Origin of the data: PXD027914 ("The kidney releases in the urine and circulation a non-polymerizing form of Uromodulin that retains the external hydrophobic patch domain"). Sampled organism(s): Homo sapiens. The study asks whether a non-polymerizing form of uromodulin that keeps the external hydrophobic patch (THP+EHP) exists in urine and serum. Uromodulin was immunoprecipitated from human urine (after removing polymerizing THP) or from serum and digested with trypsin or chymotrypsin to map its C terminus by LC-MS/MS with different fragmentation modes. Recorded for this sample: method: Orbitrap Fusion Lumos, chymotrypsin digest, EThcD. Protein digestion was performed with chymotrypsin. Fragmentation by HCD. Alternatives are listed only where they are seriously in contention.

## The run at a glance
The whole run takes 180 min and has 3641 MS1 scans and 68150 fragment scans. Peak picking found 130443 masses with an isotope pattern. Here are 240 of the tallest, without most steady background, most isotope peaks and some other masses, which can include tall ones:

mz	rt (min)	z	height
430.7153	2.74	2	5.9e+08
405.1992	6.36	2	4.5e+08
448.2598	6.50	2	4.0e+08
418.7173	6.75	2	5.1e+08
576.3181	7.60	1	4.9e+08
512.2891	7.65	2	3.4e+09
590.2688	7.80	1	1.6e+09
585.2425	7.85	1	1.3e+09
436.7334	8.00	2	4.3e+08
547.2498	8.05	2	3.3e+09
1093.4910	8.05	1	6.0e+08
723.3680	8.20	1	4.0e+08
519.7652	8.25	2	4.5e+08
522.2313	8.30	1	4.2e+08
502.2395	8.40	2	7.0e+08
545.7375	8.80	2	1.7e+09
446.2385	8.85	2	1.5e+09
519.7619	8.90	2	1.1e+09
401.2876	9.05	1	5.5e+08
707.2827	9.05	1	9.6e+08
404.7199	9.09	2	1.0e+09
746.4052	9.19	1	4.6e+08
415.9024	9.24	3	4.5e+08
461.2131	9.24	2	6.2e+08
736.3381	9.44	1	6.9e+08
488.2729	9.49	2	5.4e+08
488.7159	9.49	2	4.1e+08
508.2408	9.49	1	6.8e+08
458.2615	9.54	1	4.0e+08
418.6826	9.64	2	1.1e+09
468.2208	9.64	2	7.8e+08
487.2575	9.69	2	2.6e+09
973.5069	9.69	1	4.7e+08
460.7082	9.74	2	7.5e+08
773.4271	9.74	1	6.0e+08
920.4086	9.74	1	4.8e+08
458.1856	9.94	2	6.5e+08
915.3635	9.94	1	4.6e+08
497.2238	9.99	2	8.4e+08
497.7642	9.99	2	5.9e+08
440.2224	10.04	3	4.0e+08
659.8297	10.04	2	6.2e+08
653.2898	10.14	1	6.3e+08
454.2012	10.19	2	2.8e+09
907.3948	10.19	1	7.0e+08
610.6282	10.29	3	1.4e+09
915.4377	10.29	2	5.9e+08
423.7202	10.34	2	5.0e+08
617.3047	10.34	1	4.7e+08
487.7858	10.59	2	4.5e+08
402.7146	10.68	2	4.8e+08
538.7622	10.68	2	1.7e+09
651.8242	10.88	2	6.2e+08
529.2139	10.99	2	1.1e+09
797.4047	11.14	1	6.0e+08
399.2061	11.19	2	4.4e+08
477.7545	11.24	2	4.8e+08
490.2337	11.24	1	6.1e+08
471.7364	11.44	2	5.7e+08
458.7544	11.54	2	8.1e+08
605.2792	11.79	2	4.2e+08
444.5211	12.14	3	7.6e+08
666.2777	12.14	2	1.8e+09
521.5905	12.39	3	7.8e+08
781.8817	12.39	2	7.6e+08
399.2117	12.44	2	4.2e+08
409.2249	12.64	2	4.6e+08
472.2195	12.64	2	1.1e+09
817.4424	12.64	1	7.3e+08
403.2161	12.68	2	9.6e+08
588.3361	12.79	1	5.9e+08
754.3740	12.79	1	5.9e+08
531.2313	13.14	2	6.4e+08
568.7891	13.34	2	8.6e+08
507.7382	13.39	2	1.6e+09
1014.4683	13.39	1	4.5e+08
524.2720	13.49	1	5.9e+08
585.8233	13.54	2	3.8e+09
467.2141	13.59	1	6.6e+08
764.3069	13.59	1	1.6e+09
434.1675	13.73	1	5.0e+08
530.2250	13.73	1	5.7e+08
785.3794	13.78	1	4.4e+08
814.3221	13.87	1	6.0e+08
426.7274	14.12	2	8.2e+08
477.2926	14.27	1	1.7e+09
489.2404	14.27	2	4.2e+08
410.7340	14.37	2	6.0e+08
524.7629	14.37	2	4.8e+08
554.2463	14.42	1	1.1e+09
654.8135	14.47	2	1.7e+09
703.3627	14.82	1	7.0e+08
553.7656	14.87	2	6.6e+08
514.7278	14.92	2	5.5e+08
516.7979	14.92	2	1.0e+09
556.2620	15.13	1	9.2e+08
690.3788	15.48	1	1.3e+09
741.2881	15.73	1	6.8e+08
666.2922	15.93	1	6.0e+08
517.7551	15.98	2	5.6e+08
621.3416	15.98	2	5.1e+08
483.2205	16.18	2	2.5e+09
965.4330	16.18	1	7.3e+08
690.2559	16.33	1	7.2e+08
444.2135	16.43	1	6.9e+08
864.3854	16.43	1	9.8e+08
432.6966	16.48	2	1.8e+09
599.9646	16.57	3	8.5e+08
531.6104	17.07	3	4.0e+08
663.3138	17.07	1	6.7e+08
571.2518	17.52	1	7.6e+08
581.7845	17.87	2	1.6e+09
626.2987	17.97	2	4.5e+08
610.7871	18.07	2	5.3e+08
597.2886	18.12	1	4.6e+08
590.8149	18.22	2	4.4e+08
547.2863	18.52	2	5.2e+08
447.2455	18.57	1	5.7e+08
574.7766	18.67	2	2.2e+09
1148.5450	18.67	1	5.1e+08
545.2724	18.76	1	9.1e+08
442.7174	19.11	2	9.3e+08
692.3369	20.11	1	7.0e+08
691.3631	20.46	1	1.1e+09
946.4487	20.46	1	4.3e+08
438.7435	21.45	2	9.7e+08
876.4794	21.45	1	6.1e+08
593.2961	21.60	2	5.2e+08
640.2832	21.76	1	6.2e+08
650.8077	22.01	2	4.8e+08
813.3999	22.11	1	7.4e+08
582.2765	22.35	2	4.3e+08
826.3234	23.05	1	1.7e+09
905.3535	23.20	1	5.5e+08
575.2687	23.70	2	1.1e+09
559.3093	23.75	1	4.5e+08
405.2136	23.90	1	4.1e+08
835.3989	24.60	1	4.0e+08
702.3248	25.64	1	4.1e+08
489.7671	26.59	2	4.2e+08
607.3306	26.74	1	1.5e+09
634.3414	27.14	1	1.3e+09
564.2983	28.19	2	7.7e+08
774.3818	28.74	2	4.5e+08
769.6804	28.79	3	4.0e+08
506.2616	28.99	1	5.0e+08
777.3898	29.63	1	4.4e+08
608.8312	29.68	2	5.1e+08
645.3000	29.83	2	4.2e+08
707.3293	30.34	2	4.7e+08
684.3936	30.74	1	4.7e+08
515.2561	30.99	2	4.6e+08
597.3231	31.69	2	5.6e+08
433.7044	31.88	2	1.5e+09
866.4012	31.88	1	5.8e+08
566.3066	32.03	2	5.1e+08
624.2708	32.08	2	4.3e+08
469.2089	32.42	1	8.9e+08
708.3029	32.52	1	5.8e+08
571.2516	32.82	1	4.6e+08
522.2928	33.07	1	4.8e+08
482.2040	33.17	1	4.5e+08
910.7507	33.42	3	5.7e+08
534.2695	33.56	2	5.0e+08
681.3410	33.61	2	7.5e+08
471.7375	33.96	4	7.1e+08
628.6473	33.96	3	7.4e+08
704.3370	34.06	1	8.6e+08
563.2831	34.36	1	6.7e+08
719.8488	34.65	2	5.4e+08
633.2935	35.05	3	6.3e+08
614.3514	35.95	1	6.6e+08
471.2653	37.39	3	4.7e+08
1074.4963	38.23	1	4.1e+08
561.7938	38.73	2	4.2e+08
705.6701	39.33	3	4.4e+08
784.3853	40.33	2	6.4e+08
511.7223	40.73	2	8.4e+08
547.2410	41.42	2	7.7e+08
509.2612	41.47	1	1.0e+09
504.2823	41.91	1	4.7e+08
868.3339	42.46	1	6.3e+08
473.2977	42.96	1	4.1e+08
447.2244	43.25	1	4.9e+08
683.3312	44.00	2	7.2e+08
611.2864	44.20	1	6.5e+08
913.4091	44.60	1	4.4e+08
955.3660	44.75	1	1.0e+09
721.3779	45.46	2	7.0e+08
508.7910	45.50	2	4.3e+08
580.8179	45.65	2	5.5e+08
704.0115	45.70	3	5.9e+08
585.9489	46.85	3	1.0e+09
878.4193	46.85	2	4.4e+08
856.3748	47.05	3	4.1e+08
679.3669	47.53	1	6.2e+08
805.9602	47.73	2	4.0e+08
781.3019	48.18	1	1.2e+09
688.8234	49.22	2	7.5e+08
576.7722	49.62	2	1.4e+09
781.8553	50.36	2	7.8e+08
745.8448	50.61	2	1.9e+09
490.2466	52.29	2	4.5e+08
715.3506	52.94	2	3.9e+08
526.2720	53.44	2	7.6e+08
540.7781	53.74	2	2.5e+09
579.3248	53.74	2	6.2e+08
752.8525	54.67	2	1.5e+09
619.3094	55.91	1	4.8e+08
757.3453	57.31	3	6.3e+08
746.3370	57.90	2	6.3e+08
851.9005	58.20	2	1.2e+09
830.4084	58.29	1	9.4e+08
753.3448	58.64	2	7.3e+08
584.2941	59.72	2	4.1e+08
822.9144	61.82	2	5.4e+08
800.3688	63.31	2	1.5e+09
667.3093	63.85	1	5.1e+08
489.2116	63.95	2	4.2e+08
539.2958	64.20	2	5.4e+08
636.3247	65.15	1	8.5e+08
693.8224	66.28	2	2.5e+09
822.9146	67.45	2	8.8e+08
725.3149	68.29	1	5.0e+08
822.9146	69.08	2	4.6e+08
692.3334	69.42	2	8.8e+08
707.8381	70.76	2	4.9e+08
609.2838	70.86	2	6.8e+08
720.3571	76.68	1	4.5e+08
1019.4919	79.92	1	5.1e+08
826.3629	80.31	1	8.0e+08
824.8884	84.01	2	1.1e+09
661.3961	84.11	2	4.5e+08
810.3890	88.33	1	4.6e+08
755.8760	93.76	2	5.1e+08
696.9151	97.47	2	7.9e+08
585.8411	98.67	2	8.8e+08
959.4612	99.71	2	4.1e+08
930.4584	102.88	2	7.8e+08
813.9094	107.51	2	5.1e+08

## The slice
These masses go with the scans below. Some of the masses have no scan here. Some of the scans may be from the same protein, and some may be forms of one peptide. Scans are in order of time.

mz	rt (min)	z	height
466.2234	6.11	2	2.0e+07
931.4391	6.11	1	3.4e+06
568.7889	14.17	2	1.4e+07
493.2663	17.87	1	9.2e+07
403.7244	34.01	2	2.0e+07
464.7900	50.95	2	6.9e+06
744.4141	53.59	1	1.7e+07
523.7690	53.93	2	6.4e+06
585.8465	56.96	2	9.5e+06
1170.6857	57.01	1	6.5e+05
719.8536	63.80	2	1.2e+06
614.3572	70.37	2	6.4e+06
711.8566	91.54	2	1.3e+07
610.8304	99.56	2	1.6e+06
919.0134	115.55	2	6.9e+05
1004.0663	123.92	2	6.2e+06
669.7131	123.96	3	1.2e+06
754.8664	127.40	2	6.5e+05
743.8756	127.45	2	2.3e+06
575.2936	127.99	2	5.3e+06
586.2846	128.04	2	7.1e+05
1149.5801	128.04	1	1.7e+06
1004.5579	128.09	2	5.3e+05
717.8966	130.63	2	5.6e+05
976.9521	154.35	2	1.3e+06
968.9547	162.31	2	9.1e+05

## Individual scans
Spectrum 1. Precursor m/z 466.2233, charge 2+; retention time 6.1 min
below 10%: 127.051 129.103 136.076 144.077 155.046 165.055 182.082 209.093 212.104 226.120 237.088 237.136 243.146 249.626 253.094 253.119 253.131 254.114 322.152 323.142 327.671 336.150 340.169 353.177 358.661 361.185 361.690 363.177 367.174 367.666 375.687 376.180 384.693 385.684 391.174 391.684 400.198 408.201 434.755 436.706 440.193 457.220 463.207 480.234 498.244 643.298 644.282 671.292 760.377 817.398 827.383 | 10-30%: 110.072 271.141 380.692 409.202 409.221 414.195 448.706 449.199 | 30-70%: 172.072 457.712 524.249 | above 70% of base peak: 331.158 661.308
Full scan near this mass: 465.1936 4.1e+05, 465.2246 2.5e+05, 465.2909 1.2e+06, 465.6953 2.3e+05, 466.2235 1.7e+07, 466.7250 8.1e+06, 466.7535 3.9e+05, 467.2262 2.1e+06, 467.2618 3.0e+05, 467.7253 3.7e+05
Likeliest peptide: NGVHDRAY
How sure: 99%
Fragment assignments: imm H at 110.072, imm Y at 136.076, a2 at 144.077, b2-NH3 at 155.046, b2 at 172.072, y1 at 182.082, int. VH at 237.136, a3 at 243.146, int. HD at 253.094, y2 at 253.119, b3-H2O at 253.131, b3-NH3 at 254.114, b3 at 271.141, y5-H2O^2+ at 322.152, y5^2+ at 331.158, b6^2+ at 340.169, b7-NH3^2+ at 367.174, b7^2+ at 375.687, y6^2+ at 380.692, b4-NH3 at 391.174, y7-H2O^2+ at 400.198, b4 at 408.201, y7^2+ at 409.202, y3 at 409.221, prec-H2O^2+ at 457.220, prec-NH3^2+ at 457.712, int. HDRA at 480.234, y4 at 524.249, y5-H2O at 643.298, y5-NH3 at 644.282, y5 at 661.308, y6 at 760.377, y7 at 817.398

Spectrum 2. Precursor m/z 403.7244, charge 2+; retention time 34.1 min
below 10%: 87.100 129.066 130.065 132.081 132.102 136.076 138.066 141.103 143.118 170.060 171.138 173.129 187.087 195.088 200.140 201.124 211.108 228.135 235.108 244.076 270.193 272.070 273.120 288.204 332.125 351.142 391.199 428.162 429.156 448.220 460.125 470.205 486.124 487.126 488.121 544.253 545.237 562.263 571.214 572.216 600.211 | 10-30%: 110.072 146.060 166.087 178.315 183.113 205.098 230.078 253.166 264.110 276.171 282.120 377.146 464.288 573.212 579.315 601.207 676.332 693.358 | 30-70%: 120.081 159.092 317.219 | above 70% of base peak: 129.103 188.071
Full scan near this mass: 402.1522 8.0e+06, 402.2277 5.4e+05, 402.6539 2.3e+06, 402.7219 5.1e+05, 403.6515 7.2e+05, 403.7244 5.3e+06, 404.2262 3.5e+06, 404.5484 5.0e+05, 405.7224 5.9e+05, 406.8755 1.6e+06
Likeliest peptide: INDFKGL
How sure: 99%
Fragment assignments: imm F at 120.081, y1 at 132.102, a2 at 200.140, b2-NH3 at 211.108, b2 at 228.135, y3 at 317.219, int. NDF at 377.146, int. DFK at 391.199, int. DFKG at 448.220, y4 at 464.288, y5 at 579.315, y6-NH3 at 676.332, y6 at 693.358

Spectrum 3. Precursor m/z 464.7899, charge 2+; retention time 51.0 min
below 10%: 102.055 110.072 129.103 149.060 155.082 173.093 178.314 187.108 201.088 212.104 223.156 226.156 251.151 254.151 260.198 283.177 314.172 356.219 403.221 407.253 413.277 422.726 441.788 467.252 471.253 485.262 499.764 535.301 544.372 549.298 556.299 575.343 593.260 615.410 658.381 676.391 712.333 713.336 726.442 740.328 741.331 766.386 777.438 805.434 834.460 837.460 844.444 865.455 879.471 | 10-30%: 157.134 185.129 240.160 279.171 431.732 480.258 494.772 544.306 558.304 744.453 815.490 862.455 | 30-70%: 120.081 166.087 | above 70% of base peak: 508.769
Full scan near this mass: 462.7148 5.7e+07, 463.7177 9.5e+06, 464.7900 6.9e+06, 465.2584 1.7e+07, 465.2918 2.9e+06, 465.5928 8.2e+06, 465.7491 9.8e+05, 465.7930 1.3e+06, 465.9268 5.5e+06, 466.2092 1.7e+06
Likeliest peptide: LAELEKIL
How sure: 75%
Fragment assignments: imm E at 102.055, a2 at 157.134, b2 at 185.129, b3 at 314.172, b5 at 556.299, y5 at 615.410, y6-H2O at 726.442, y6 at 744.453, y7 at 815.490

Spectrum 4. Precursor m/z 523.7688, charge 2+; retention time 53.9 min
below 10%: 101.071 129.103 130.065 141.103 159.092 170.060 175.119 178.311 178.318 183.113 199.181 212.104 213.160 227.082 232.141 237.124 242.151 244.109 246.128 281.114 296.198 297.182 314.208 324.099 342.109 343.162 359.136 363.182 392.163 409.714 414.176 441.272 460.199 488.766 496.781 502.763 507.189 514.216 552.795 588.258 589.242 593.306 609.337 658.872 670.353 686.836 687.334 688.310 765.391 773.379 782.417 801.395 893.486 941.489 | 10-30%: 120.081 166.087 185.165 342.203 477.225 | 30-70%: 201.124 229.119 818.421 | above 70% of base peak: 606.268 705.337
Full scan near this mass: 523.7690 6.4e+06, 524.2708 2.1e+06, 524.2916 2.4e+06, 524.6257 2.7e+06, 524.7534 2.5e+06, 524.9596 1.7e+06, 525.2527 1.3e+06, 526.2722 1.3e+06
Likeliest peptide: DLLVENMGR
How sure: 95%
Fragment assignments: y1 at 175.119, int. LV-CO at 185.165, a2 at 201.124, int. LV at 213.160, b2 at 229.119, y2 at 232.141, a3 at 314.208, b3 at 342.203, int. VEN at 343.162, y3 at 363.182, y7^2+ at 409.714, b4 at 441.272, y4-NH3 at 460.199, y4 at 477.225, y5-H2O at 588.258, y5-NH3 at 589.242, y5 at 606.268, y6-NH3 at 688.310, y6 at 705.337, y7-NH3 at 801.395, y7 at 818.421

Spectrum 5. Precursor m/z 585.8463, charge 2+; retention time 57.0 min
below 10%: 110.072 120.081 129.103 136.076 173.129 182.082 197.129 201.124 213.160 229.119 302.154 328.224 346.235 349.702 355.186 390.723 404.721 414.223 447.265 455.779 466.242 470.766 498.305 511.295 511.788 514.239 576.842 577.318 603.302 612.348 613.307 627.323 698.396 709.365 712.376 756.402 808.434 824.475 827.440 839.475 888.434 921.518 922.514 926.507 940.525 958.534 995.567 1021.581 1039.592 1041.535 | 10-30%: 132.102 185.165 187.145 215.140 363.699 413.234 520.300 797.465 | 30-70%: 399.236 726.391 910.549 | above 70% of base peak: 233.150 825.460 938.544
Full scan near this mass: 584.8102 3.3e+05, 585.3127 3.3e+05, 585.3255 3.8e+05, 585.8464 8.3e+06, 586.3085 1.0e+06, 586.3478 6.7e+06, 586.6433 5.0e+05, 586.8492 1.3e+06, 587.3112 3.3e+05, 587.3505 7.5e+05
Likeliest peptide: VLERNNVITL
How sure: 99%
Fragment assignments: y1 at 132.102, a2 at 185.165, b2 at 213.160, y2-H2O at 215.140, y2 at 233.150, y3-H2O at 328.224, y3 at 346.235, b6-NH3^2+ at 355.186, b6^2+ at 363.699, int. LER at 399.236, b7-NH3^2+ at 404.721, b7^2+ at 413.234, y8-H2O^2+ at 470.766, b4 at 498.305, b9-H2O^2+ at 511.295, b9-NH3^2+ at 511.788, int. ERNN at 514.239, b9^2+ at 520.300, prec-H2O^2+ at 576.842, b5 at 612.348, a6 at 698.396, b6-NH3 at 709.365, b6 at 726.391, a7 at 797.465, b7-NH3 at 808.434, b7 at 825.460, a8 at 910.549, b8-NH3 at 921.518, b8 at 938.544, y8-H2O at 940.525, y8 at 958.534, b9-H2O at 1021.581, b9 at 1039.592

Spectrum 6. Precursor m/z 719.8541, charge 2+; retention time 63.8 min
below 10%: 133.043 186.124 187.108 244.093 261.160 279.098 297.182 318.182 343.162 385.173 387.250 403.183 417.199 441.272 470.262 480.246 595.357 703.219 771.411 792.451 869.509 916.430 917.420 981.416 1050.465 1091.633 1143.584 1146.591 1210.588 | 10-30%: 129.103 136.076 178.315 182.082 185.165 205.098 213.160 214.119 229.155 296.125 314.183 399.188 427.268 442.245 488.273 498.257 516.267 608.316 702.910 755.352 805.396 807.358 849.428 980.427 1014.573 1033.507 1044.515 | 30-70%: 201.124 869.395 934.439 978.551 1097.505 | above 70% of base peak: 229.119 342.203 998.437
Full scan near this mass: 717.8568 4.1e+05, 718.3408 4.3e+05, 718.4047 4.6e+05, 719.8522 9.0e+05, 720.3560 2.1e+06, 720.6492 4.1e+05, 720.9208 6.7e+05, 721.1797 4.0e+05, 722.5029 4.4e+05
Compared with scan 4, the neutral mass is about 392.17 Da heavier. Shared peaks include that scan's b2, b3 and b4. Moved by the same mass: scan 4's y3 to 755.352 (y6 here), y4 to 869.395 (y7 here), y5 to 998.437 (y8 here), y6 to 1097.505 (y9 here), y7 to 1210.588 (y10 here).
Likeliest peptide: DLLVENM[+15.9949]GRVNY
How sure: 99%
Fragment assignments: imm Y at 136.076, y1 at 182.082, int. LV-CO at 185.165, int. VN-CO at 186.124, a2 at 201.124, int. LV at 213.160, int. VN at 214.119, b2 at 229.119, int. EN at 244.093, y2-NH3 at 279.098, y2 at 296.125, b3 at 342.203, int. VEN at 343.162, b4 at 441.272, y5 at 608.316, y6 at 755.352, y7-CH4SO at 805.396, y7 at 869.395, y8-CH4SO at 934.439, y8-H2O at 980.427, y8-NH3 at 981.416, y8 at 998.437, y9-CH4SO at 1033.507, b9 at 1044.515, y9 at 1097.505, b10 at 1143.584, y10-CH4SO at 1146.591, y10 at 1210.588

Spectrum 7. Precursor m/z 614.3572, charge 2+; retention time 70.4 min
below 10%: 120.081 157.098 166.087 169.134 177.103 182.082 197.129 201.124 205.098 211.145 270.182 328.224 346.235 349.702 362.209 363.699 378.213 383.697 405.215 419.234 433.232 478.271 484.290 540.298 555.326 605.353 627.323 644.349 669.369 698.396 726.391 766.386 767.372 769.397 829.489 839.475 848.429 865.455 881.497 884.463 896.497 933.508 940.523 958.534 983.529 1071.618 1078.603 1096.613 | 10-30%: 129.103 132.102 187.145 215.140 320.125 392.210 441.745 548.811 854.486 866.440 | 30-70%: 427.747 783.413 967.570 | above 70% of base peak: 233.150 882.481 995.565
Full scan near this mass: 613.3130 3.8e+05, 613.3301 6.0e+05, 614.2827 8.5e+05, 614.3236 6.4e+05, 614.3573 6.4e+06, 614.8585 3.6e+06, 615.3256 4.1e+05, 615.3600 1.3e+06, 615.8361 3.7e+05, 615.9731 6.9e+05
Compared with scan 5, this peptide measures about 57.02 Da heavier. The peaks in common include that scan's y1, y2, y3 and y8. Moved by the same mass, divided by the ion's charge: scan 5's b2 to 270.182 (b3 here), b4 to 555.326 (b5 here), b5 to 669.369 (b6 here), b6 to 783.413 (b7 here), b6^2+ to 392.210 (b7^2+ here).
Likeliest peptide: GVLERNNVITL
How sure: 99%
Fragment assignments: a2 at 129.103, y1 at 132.102, b2 at 157.098, y2-H2O at 215.140, y2 at 233.150, b3 at 270.182, y3-H2O at 328.224, y3 at 346.235, b7-NH3^2+ at 383.697, b7^2+ at 392.210, b8-NH3^2+ at 433.232, b8^2+ at 441.745, b10-NH3^2+ at 540.298, b10^2+ at 548.811, b5 at 555.326, prec-H2O^2+ at 605.353, b6 at 669.369, b7-NH3 at 766.386, b7 at 783.413, y7 at 829.489, a8 at 854.486, b8-NH3 at 865.455, b8 at 882.481, y8-H2O at 940.523, y8 at 958.534, a9 at 967.570, b9 at 995.565, y9 at 1071.618, b10-H2O at 1078.603, b10 at 1096.613

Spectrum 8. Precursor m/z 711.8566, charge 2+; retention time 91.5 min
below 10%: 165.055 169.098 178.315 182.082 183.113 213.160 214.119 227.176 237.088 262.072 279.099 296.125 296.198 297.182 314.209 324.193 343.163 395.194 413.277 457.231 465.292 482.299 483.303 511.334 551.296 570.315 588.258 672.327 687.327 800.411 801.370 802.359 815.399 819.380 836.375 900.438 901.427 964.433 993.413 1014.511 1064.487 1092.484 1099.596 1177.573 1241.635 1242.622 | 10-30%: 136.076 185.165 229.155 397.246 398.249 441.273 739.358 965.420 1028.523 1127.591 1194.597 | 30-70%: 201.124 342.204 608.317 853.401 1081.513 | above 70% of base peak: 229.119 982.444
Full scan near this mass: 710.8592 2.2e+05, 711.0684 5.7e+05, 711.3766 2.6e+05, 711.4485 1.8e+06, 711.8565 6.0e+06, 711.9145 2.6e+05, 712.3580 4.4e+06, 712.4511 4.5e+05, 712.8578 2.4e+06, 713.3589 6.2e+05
Relative to scan 6, this peptide measures about 16.00 Da lighter. Shared peaks include scan 6's b2, b3, b4, y1, y2 and y5. Shifted by that mass: scan 6's b9 to 1028.523, b10 to 1127.591, y6 to 739.358, y7 to 853.401, y8 to 982.444.
Likeliest peptide: DLLVENMGRVNY
How sure: 99%
Fragment assignments: imm Y at 136.076, y1 at 182.082, int. LV-CO at 185.165, a2 at 201.124, int. LV at 213.160, int. VN at 214.119, int. LL at 227.176, b2 at 229.119, y2-NH3 at 279.099, y2 at 296.125, a3 at 314.209, b3-H2O at 324.193, b3 at 342.204, int. VEN at 343.163, y3 at 395.194, a4 at 413.277, b4 at 441.273, y4 at 551.296, b5 at 570.315, y5 at 608.317, y6 at 739.358, b7 at 815.399, y7-NH3 at 836.375, y7 at 853.401, y8-H2O at 964.433, y8-NH3 at 965.420, y8 at 982.444, b9 at 1028.523, y9-NH3 at 1064.487, y9 at 1081.513, a10 at 1099.596, b10 at 1127.591, y10-NH3 at 1177.573, y10 at 1194.597, b11 at 1241.635

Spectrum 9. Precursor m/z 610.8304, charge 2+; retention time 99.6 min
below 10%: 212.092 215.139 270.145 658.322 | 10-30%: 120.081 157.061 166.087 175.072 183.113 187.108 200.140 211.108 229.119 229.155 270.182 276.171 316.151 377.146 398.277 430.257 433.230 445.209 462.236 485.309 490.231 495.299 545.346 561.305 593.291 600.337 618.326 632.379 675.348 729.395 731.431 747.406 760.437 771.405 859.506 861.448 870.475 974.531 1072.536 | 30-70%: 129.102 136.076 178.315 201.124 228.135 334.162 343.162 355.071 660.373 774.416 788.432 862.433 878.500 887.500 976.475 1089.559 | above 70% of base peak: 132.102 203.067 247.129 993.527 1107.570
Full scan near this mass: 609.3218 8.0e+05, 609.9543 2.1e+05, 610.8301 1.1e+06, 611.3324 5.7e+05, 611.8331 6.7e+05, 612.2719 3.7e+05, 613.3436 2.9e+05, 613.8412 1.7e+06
Compared with scan 2, the neutral mass is about 414.21 Da heavier. The peaks in common include that scan's b2 and y1. Shifted by that mass: scan 2's y3 to 731.431 (y7 here), y4 to 878.500 (y8 here), y5 to 993.527 (y9 here), y6 to 1107.570 (y10 here).
Likeliest peptide: INDFKGLVSN[+0.9840]L
How sure: 99%
Fragment assignments: imm F at 120.081, y1 at 132.102, int. SN[+0.9840]-CO at 175.072, int. VS at 187.108, a2 at 200.140, int. SN[+0.9840] at 203.067, b2-NH3 at 211.108, b2 at 228.135, y2-H2O at 229.119, y2 at 247.129, int. GLV at 270.182, int. FK at 276.171, y3-H2O at 316.151, y3 at 334.162, b3 at 343.162, int. NDF at 377.146, int. KGLV at 398.277, y4 at 433.230, a4 at 462.236, b4 at 490.231, b5 at 618.326, b6-NH3 at 658.322, b6 at 675.348, y7 at 731.431, a7 at 760.437, b7-NH3 at 771.405, b7 at 788.432, a8 at 859.506, b8-NH3 at 870.475, y8 at 878.500, b8 at 887.500, b9 at 974.531, y9 at 993.527, b10-NH3 at 1072.536, b10 at 1089.559, y10 at 1107.570

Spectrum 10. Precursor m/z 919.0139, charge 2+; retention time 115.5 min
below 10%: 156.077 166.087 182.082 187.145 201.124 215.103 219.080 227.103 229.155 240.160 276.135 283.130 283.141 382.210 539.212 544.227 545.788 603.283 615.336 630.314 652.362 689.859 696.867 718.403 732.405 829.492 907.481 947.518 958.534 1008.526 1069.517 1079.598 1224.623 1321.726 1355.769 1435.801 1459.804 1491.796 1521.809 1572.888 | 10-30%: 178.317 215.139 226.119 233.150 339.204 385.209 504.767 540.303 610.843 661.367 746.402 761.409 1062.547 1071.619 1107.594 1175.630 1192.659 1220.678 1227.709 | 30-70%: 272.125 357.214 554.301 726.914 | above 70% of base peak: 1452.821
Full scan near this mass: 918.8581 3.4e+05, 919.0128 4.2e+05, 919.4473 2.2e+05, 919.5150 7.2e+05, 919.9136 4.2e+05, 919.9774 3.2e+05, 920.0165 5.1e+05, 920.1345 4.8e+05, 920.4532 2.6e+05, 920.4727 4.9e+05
Compared with scan 7, this peptide measures about 609.31 Da heavier. The peaks in common include scan 7's y2, y7, y8 and y9. Shifted by that mass, divided by the ion's charge: that scan's b7^2+ to 696.867 (b13^2+ here), b8 to 1491.796 (b14 here), b8^2+ to 746.402 (b14^2+ here).
Likeliest peptide: VDGIPQGVLERNNVITL
How sure: 99%
Fragment assignments: b2 at 215.103, y2-H2O at 215.139, int. PQ at 226.119, y2 at 233.150, b3 at 272.125, int. PQG at 283.141, int. IPQ at 339.204, a4 at 357.214, int. PQGV at 382.210, b4 at 385.209, b13^2+ at 696.867, y13-NH3^2+ at 718.403, y13^2+ at 726.914, b14^2+ at 746.402, y7 at 829.492, y8 at 958.534, y9 at 1071.619, y11 at 1227.709, y12 at 1355.769, y13-NH3 at 1435.801, y13 at 1452.821, b14 at 1491.796

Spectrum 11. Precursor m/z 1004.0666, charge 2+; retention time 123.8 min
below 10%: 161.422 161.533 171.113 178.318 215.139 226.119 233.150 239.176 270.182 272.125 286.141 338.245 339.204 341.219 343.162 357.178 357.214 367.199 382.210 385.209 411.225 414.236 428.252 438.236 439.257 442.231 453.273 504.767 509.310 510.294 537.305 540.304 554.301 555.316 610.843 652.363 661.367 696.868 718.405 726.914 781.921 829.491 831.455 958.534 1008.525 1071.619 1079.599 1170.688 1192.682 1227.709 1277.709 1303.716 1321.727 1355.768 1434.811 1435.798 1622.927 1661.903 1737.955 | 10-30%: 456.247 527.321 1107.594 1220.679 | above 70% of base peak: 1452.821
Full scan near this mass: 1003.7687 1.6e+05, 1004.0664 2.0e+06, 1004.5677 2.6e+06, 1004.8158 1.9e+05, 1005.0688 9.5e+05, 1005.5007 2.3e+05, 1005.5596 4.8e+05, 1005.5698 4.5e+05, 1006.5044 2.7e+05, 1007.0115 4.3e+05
Compared with scan 10, the neutral mass is about 170.11 Da heavier. Shared peaks include that scan's y2, y7, y8, y9, y11, y12, y13 and y13^2+. Moved by the same mass, divided by the ion's charge: scan 10's b2 to 385.209 (b4 here), b3 to 442.231 (b5 here), b4 to 555.316 (b6 here), b13^2+ to 781.921 (b15^2+ here), b14 to 1661.903 (b16 here).
Likeliest peptide: VAVDGIPQGVLERNNVITL
How sure: 99%
Fragment assignments: b2 at 171.113, y2-H2O at 215.139, int. PQ at 226.119, y2 at 233.150, b3 at 270.182, int. VDG at 272.125, int. AVD at 286.141, int. IPQ at 339.204, int. AVDG at 343.162, a4 at 357.214, b4-H2O at 367.199, int. PQGV at 382.210, b4 at 385.209, a5 at 414.236, int. NVIT at 428.252, b5 at 442.231, a6 at 527.321, b6-H2O at 537.305, b6 at 555.316, b7 at 652.363, y13-NH3^2+ at 718.405, y13^2+ at 726.914, b15^2+ at 781.921, y7 at 829.491, b16^2+ at 831.455, y8 at 958.534, y9 at 1071.619, y10 at 1170.688, y11 at 1227.709, y12 at 1355.768, y13-H2O at 1434.811, y13-NH3 at 1435.798, y13 at 1452.821, y15 at 1622.927, b16 at 1661.903, y16 at 1737.955

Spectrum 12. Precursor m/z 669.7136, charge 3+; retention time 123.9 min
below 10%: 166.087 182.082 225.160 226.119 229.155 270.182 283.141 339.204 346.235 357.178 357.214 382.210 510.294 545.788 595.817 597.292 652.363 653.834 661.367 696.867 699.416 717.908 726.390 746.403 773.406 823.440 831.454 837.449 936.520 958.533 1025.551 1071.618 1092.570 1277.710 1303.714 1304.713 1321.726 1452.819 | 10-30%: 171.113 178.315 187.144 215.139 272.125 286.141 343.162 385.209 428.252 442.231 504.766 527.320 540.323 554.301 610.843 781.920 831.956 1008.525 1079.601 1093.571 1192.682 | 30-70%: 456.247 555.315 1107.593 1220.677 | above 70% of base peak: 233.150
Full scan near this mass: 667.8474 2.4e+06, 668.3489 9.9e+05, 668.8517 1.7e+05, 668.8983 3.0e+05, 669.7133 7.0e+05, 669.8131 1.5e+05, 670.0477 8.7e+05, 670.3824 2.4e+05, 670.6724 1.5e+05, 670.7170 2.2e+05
Same neutral mass as scan 11, in a different charge state and at about the same time. The peaks in common include that scan's b6, b7, b15^2+, b16^2+, y2, y8, y9 and y13.
Likeliest peptide: VAVDGIPQGVLERNNVITL
How sure: 99%
Fragment assignments: b2 at 171.113, y2-H2O at 215.139, y2 at 233.150, b3 at 270.182, int. VDG at 272.125, int. PQG at 283.141, int. AVD at 286.141, int. IPQ at 339.204, int. AVDG at 343.162, y3 at 346.235, a4 at 357.214, int. PQGV at 382.210, b4 at 385.209, int. NVIT at 428.252, b5 at 442.231, a6 at 527.320, b6 at 555.315, b7 at 652.363, y13-H2O^2+ at 717.908, b15-NH3^2+ at 773.406, b15^2+ at 781.920, b16^2+ at 831.454, b16^2+ isotope at 831.956, b9 at 837.449, b10 at 936.520, y8 at 958.533, y9 at 1071.618, y13 at 1452.819

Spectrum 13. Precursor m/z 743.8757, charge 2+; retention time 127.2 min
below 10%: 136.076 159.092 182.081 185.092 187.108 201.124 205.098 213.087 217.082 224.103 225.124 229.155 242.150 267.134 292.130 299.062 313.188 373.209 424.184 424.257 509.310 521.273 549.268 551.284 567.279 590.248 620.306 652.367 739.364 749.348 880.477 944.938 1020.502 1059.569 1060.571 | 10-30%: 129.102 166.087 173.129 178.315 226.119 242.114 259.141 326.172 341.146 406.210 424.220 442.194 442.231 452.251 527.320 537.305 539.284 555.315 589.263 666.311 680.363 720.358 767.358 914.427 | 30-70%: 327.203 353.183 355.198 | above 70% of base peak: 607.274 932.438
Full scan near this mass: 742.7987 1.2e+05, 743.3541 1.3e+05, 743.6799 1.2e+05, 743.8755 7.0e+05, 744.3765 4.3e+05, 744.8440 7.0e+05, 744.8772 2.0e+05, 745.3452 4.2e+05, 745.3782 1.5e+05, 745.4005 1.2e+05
Likeliest peptide: SIPSGIPDLPQDTF
How sure: 99%
Fragment assignments: y1 at 166.087, a2 at 173.129, b2 at 201.124, int. PSG-H2O at 224.103, int. PSG at 242.114, y2 at 267.134, int. IPD at 326.172, int. PQD at 341.146, int. IPSG at 355.198, b5-H2O at 424.220, int. PQDT at 442.194, b5 at 442.231, int. PSGIP at 452.251, a6 at 527.320, b6-H2O at 537.305, int. PDLPQ at 551.284, b6 at 555.315, int. PSGIPD at 567.279, y5-H2O at 589.263, y5-NH3 at 590.248, y5 at 607.274, b7 at 652.367, int. PDLPQD at 666.311, y6 at 720.358, b9 at 880.477, y8-H2O at 914.427, y8 at 932.438

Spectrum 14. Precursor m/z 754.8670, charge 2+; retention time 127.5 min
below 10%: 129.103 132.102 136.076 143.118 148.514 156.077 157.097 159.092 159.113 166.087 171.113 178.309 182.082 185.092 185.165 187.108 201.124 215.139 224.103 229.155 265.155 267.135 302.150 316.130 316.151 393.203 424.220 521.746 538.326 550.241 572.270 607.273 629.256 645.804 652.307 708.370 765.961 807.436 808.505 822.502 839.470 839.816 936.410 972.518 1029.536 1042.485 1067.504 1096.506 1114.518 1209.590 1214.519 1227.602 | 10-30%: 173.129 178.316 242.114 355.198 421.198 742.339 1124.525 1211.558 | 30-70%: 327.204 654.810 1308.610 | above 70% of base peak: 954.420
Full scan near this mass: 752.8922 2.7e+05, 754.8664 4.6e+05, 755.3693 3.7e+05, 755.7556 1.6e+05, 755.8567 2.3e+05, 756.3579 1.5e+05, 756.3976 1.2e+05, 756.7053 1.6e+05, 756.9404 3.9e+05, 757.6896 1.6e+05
Compared with scan 13, the neutral mass is about 21.98 Da heavier. Recurring here: that scan's b2, y1, y2 and y5. Shifted by that mass: that scan's y8 to 954.420.
Likeliest peptide: SIPSGIPDLPQDTF, carrying a sodium ion in place of a proton (+21.982 Da) at an undetermined site
How sure: 90%
Fragment assignments: y1 at 166.087, a2 at 173.129, b2 at 201.124, int. PSG-H2O at 224.103, int. PSG at 242.114, y2 at 267.135, int. IPSG at 355.198, b5-H2O at 424.220, y5 at 607.273, y8-H2O at 936.410, y8 at 954.420, y9 at 1067.504, y10 at 1124.525, y11 at 1211.558, y12 at 1308.610

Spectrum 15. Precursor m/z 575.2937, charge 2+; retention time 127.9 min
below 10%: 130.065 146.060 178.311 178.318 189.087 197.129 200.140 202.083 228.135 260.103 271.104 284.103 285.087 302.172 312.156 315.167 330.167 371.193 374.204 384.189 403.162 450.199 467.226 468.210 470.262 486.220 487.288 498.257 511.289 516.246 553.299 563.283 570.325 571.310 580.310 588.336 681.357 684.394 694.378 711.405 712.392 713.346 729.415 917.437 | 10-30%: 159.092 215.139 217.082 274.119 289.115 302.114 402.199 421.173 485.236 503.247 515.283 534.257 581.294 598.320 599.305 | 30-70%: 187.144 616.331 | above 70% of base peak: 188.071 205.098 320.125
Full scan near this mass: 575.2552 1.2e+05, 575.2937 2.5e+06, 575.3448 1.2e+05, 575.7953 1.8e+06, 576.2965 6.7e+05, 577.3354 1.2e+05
Likeliest peptide: TLSSNILTDW
How sure: 99%
Fragment assignments: imm W at 159.092, a2 at 187.144, int. TD-CO at 189.087, b2-H2O at 197.129, int. NI-CO at 200.140, int. SN at 202.083, y1 at 205.098, b2 at 215.139, int. TD at 217.082, int. NI at 228.135, int. SSN-H2O at 271.104, int. SSN at 289.115, y2-H2O at 302.114, b3 at 302.172, int. LTD-H2O at 312.156, int. SNI at 315.167, y2 at 320.125, int. LTD at 330.167, b4-H2O at 371.193, int. LSSN at 402.199, y3-H2O at 403.162, y3 at 421.173, b5-H2O at 485.236, b5-NH3 at 486.220, b5 at 503.247, y4-H2O at 516.246, y4 at 534.257, a6 at 588.336, b6-H2O at 598.320, b6-NH3 at 599.305, b6 at 616.331, b7-H2O at 711.405, b7-NH3 at 712.392, b7 at 729.415, y8-H2O at 917.437

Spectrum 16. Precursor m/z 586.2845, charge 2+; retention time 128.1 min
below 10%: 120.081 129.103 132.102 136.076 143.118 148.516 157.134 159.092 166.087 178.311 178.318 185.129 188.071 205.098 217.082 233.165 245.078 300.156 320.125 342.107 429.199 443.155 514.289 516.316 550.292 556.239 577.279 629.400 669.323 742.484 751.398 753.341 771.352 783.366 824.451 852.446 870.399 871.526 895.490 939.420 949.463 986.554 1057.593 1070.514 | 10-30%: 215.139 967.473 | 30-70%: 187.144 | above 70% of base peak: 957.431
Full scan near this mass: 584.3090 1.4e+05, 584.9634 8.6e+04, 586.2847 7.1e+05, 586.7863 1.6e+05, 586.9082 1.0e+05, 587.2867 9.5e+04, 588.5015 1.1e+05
Against scan 15, the neutral mass is about 21.98 Da heavier. Shared peaks include scan 15's b2 and y1. Shifted by that mass: that scan's y2 to 342.107, y3 to 443.155, y4 to 556.239.
Likeliest peptide: TLSSNILTDW + a sodium ion in place of a proton (+21.982 Da) (site open)
How sure: 90%
Fragment assignments: imm W at 159.092, a2 at 187.144, y1 at 205.098, b2 at 215.139, y2 at 342.107, y3 at 443.155, y4 at 556.239, prec-H2O^2+ at 577.279, y5 at 669.323, y6 at 783.366, y7 at 870.399, y8-H2O at 939.420, b9-H2O at 949.463, y8 at 957.431, b9 at 967.473, y9 at 1070.514

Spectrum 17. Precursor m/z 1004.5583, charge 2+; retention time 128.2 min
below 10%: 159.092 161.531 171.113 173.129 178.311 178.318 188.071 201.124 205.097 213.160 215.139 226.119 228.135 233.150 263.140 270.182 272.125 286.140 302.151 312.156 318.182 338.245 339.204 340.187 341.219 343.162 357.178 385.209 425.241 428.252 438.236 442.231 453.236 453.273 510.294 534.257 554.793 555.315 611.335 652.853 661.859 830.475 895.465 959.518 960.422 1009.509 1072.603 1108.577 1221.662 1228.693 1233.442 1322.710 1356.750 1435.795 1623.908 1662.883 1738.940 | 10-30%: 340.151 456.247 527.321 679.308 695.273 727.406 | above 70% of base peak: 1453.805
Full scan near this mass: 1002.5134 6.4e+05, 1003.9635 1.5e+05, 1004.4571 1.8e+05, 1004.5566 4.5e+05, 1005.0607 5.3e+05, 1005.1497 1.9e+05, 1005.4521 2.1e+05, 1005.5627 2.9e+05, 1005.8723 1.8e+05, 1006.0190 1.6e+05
Compared with scan 12, this peptide measures about 0.98 Da heavier. Shared peaks include scan 12's b2, b3, b4, b5, b6 and y2. Moved by the same mass: scan 12's y8 to 959.518, y9 to 1072.603, y13 to 1453.805.
Likeliest peptide: VAVDGIPQGVLERN[+0.9840]NVITL
How sure: 50%
Other possibilities: VAVDGIPQGVLERNN[+0.9840]VITL, 45%
The site of the modification is ambiguous.
Fragment assignments, assuming the first: b2 at 171.113, int. VL at 213.160, y2-H2O at 215.139, int. PQ at 226.119, y2 at 233.150, b3 at 270.182, int. VDG at 272.125, int. AVD at 286.140, int. IPQ at 339.204, int. AVDG at 343.162, b4 at 385.209, int. NVIT at 428.252, b5 at 442.231, a6 at 527.321, b6 at 555.315, y13^2+ at 727.406, y7 at 830.475, y8 at 959.518, y9 at 1072.603, y11 at 1228.693, y12 at 1356.750, y13-H2O at 1435.795, y13 at 1453.805, y15 at 1623.908, b16 at 1662.883, y16 at 1738.940

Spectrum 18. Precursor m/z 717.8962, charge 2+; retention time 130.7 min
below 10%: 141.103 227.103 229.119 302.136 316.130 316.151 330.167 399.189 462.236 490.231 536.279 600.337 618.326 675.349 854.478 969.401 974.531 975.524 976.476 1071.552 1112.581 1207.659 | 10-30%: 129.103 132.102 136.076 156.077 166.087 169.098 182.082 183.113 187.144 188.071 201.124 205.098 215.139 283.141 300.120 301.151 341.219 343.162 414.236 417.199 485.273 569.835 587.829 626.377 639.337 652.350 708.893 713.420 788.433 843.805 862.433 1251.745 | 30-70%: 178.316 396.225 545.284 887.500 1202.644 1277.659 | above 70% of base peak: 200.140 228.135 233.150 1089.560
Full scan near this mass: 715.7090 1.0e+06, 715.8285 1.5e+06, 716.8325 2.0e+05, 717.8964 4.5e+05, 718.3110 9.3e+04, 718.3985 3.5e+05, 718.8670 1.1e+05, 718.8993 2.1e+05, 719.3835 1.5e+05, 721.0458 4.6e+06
Against scan 9, this peptide measures about 214.13 Da heavier. The peaks in common include scan 9's b4, b5, b6, b7, b8, b9, b10 and y1. Moved by the same mass: that scan's y9 to 1207.659 (y11 here).
Likeliest peptide: INDFKGLVSN[+0.9840]LTL
How sure: 99%
Fragment assignments: y1 at 132.102, a2 at 200.140, int. N[+0.9840]L-CO at 201.124, y2-H2O at 215.139, b2 at 228.135, int. N[+0.9840]L at 229.119, y2 at 233.150, int. VSN[+0.9840] at 302.136, int. SN[+0.9840]L at 316.151, int. N[+0.9840]LT at 330.167, b3 at 343.162, int. SN[+0.9840]LT at 417.199, a4 at 462.236, b4 at 490.231, b10-H2O^2+ at 536.279, b10^2+ at 545.284, b5 at 618.326, b12^2+ at 652.350, b6 at 675.349, prec-H2O^2+ at 708.893, b7 at 788.433, b8 at 887.500, b9 at 974.531, b10-H2O at 1071.552, b10 at 1089.560, b11 at 1202.644, y11 at 1207.659

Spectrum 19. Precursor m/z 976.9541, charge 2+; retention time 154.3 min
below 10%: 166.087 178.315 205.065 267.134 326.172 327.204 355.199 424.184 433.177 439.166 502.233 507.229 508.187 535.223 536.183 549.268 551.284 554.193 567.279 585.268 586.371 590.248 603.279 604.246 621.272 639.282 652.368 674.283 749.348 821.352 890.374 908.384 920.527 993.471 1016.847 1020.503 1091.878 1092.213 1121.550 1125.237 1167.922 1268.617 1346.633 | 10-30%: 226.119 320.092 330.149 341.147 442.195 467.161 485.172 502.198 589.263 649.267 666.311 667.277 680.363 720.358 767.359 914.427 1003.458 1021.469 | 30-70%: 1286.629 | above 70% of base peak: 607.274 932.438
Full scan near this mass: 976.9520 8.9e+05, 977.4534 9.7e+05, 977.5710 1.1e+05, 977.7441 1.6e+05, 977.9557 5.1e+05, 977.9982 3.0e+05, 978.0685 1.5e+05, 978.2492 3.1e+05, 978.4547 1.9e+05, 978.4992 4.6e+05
Compared with scan 13, this peptide measures about 466.16 Da heavier. Recurring here: that scan's y1, y2, y5, y6 and y8. Moved by the same mass: scan 13's b2 to 667.277 (b6 here), b5 to 908.384 (b9 here), b6 to 1021.469 (b10 here), b9 to 1346.633 (b13 here).
Likeliest peptide: M[+15.9949]GN[+0.9840]FSIPSGIPDLPQDTF
How sure: 98%
Fragment assignments: y1 at 166.087, b2 at 205.065, int. PQ at 226.119, y2 at 267.134, b3 at 320.092, int. IPD at 326.172, int. PQD at 341.147, int. IPSG at 355.199, a4 at 439.166, int. PQDT at 442.195, b4 at 467.161, b5-H2O at 536.183, int. PDLPQ at 551.284, b5 at 554.193, int. PSGIPD at 567.279, y5-H2O at 589.263, y5-NH3 at 590.248, b6-CH4SO at 603.279, y5 at 607.274, a6 at 639.282, b6-H2O at 649.267, int. PDLPQD at 666.311, b6 at 667.277, y6 at 720.358, b9-H2O at 890.374, b9 at 908.384, y8-H2O at 914.427, y8 at 932.438, a10 at 993.471, b10-H2O at 1003.458, b10 at 1021.469, y12-H2O at 1268.617, y12 at 1286.629, b13 at 1346.633

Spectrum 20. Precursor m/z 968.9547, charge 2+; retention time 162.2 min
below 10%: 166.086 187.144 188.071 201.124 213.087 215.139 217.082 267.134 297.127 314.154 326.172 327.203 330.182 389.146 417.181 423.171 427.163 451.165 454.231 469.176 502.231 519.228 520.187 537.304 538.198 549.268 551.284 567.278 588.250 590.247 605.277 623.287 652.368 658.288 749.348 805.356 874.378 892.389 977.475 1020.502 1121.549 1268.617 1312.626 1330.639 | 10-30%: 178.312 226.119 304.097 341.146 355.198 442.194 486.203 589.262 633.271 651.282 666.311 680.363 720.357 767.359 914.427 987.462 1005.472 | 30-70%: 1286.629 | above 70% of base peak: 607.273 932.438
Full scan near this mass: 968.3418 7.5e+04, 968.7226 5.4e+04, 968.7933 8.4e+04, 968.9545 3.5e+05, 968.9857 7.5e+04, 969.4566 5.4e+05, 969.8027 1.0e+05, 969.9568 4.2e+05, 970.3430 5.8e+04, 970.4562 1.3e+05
Relative to scan 19, this peptide measures about 16.00 Da lighter. Recurring here: scan 19's y1, y2, y5, y6, y8 and y12. Moved by the same mass: scan 19's b3 to 304.097, b4 to 451.165, b5 to 538.198, b6 to 651.282, b9 to 892.389.
Likeliest peptide: MGN[+0.9840]FSIPSGIPDLPQDTF
How sure: 95%
Fragment assignments: y1 at 166.086, int. SI at 201.124, int. PD at 213.087, int. DT at 217.082, int. PQ at 226.119, y2 at 267.134, b3 at 304.097, int. IPD at 326.172, int. PQD at 341.146, int. IPSG at 355.198, a4 at 423.171, int. PQDT at 442.194, b4 at 451.165, int. DLPQ at 454.231, b5-H2O at 520.187, b5 at 538.198, int. PDLPQ at 551.284, int. PSGIPD at 567.278, y5-H2O at 589.262, y5-NH3 at 590.247, y5 at 607.273, a6 at 623.287, b6-H2O at 633.271, b6 at 651.282, int. PDLPQD at 666.311, y6 at 720.357, b9-H2O at 874.378, b9 at 892.389, y8-H2O at 914.427, y8 at 932.438, a10 at 977.475, b10-H2O at 987.462, b10 at 1005.472, y12-H2O at 1268.617, y12 at 1286.629, b13-H2O at 1312.626, b13 at 1330.639

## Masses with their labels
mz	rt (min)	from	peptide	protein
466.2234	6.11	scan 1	NGVHDRAY	GLB1 (or a close relative)
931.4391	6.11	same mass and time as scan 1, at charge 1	NGVHDRAY	GLB1 (or a close relative)
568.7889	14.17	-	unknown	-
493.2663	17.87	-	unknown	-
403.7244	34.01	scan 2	INDFKGL	GLB1
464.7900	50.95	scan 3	LAELEKIL (uncertain)	-
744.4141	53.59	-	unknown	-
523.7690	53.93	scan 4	DLLVENMGR	GLB1 (or a close relative)
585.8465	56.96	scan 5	VLERNNVITL	GLB1
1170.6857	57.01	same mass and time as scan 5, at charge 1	VLERNNVITL	GLB1
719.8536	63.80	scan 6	DLLVENM[+15.9949]GRVNY	GLB1
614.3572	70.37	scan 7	GVLERNNVITL	GLB1
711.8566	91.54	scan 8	DLLVENMGRVNY	GLB1
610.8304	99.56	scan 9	INDFKGLVSN[+0.9840]L	GLB1
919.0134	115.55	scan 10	VDGIPQGVLERNNVITL	GLB1
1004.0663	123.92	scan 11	VAVDGIPQGVLERNNVITL	GLB1
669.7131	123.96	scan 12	VAVDGIPQGVLERNNVITL	GLB1
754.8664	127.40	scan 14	SIPSGIPDLPQDTF, carrying a sodium ion in place of a proton (+21.982 Da) at an undetermined site	GLB1
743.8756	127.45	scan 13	SIPSGIPDLPQDTF	GLB1
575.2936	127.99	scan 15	TLSSNILTDW	GLB1
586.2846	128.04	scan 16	TLSSNILTDW and a sodium ion in place of a proton (+21.982 Da), position not fixed by the fragments	GLB1
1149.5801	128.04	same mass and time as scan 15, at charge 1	TLSSNILTDW	GLB1
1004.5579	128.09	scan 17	VAVDGIPQGVLERN[+0.9840]NVITL (site uncertain)	GLB1
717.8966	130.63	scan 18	INDFKGLVSN[+0.9840]LTL	GLB1
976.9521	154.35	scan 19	M[+15.9949]GN[+0.9840]FSIPSGIPDLPQDTF	GLB1
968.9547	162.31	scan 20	MGN[+0.9840]FSIPSGIPDLPQDTF	GLB1

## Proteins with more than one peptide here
- Scans 1, 2, 4, 5, 6, 7, 8, 9, 10, 11, 12, 13, 14, 15, 16, 17, 18, 19 and 20: 13 peptides of Beta-galactosidase (GLB1, P16278). These scans cover residues 437-463, 474-485, 489-509 and 553-570 of its 677 residues. 2 of the peptides could also come from a close relative.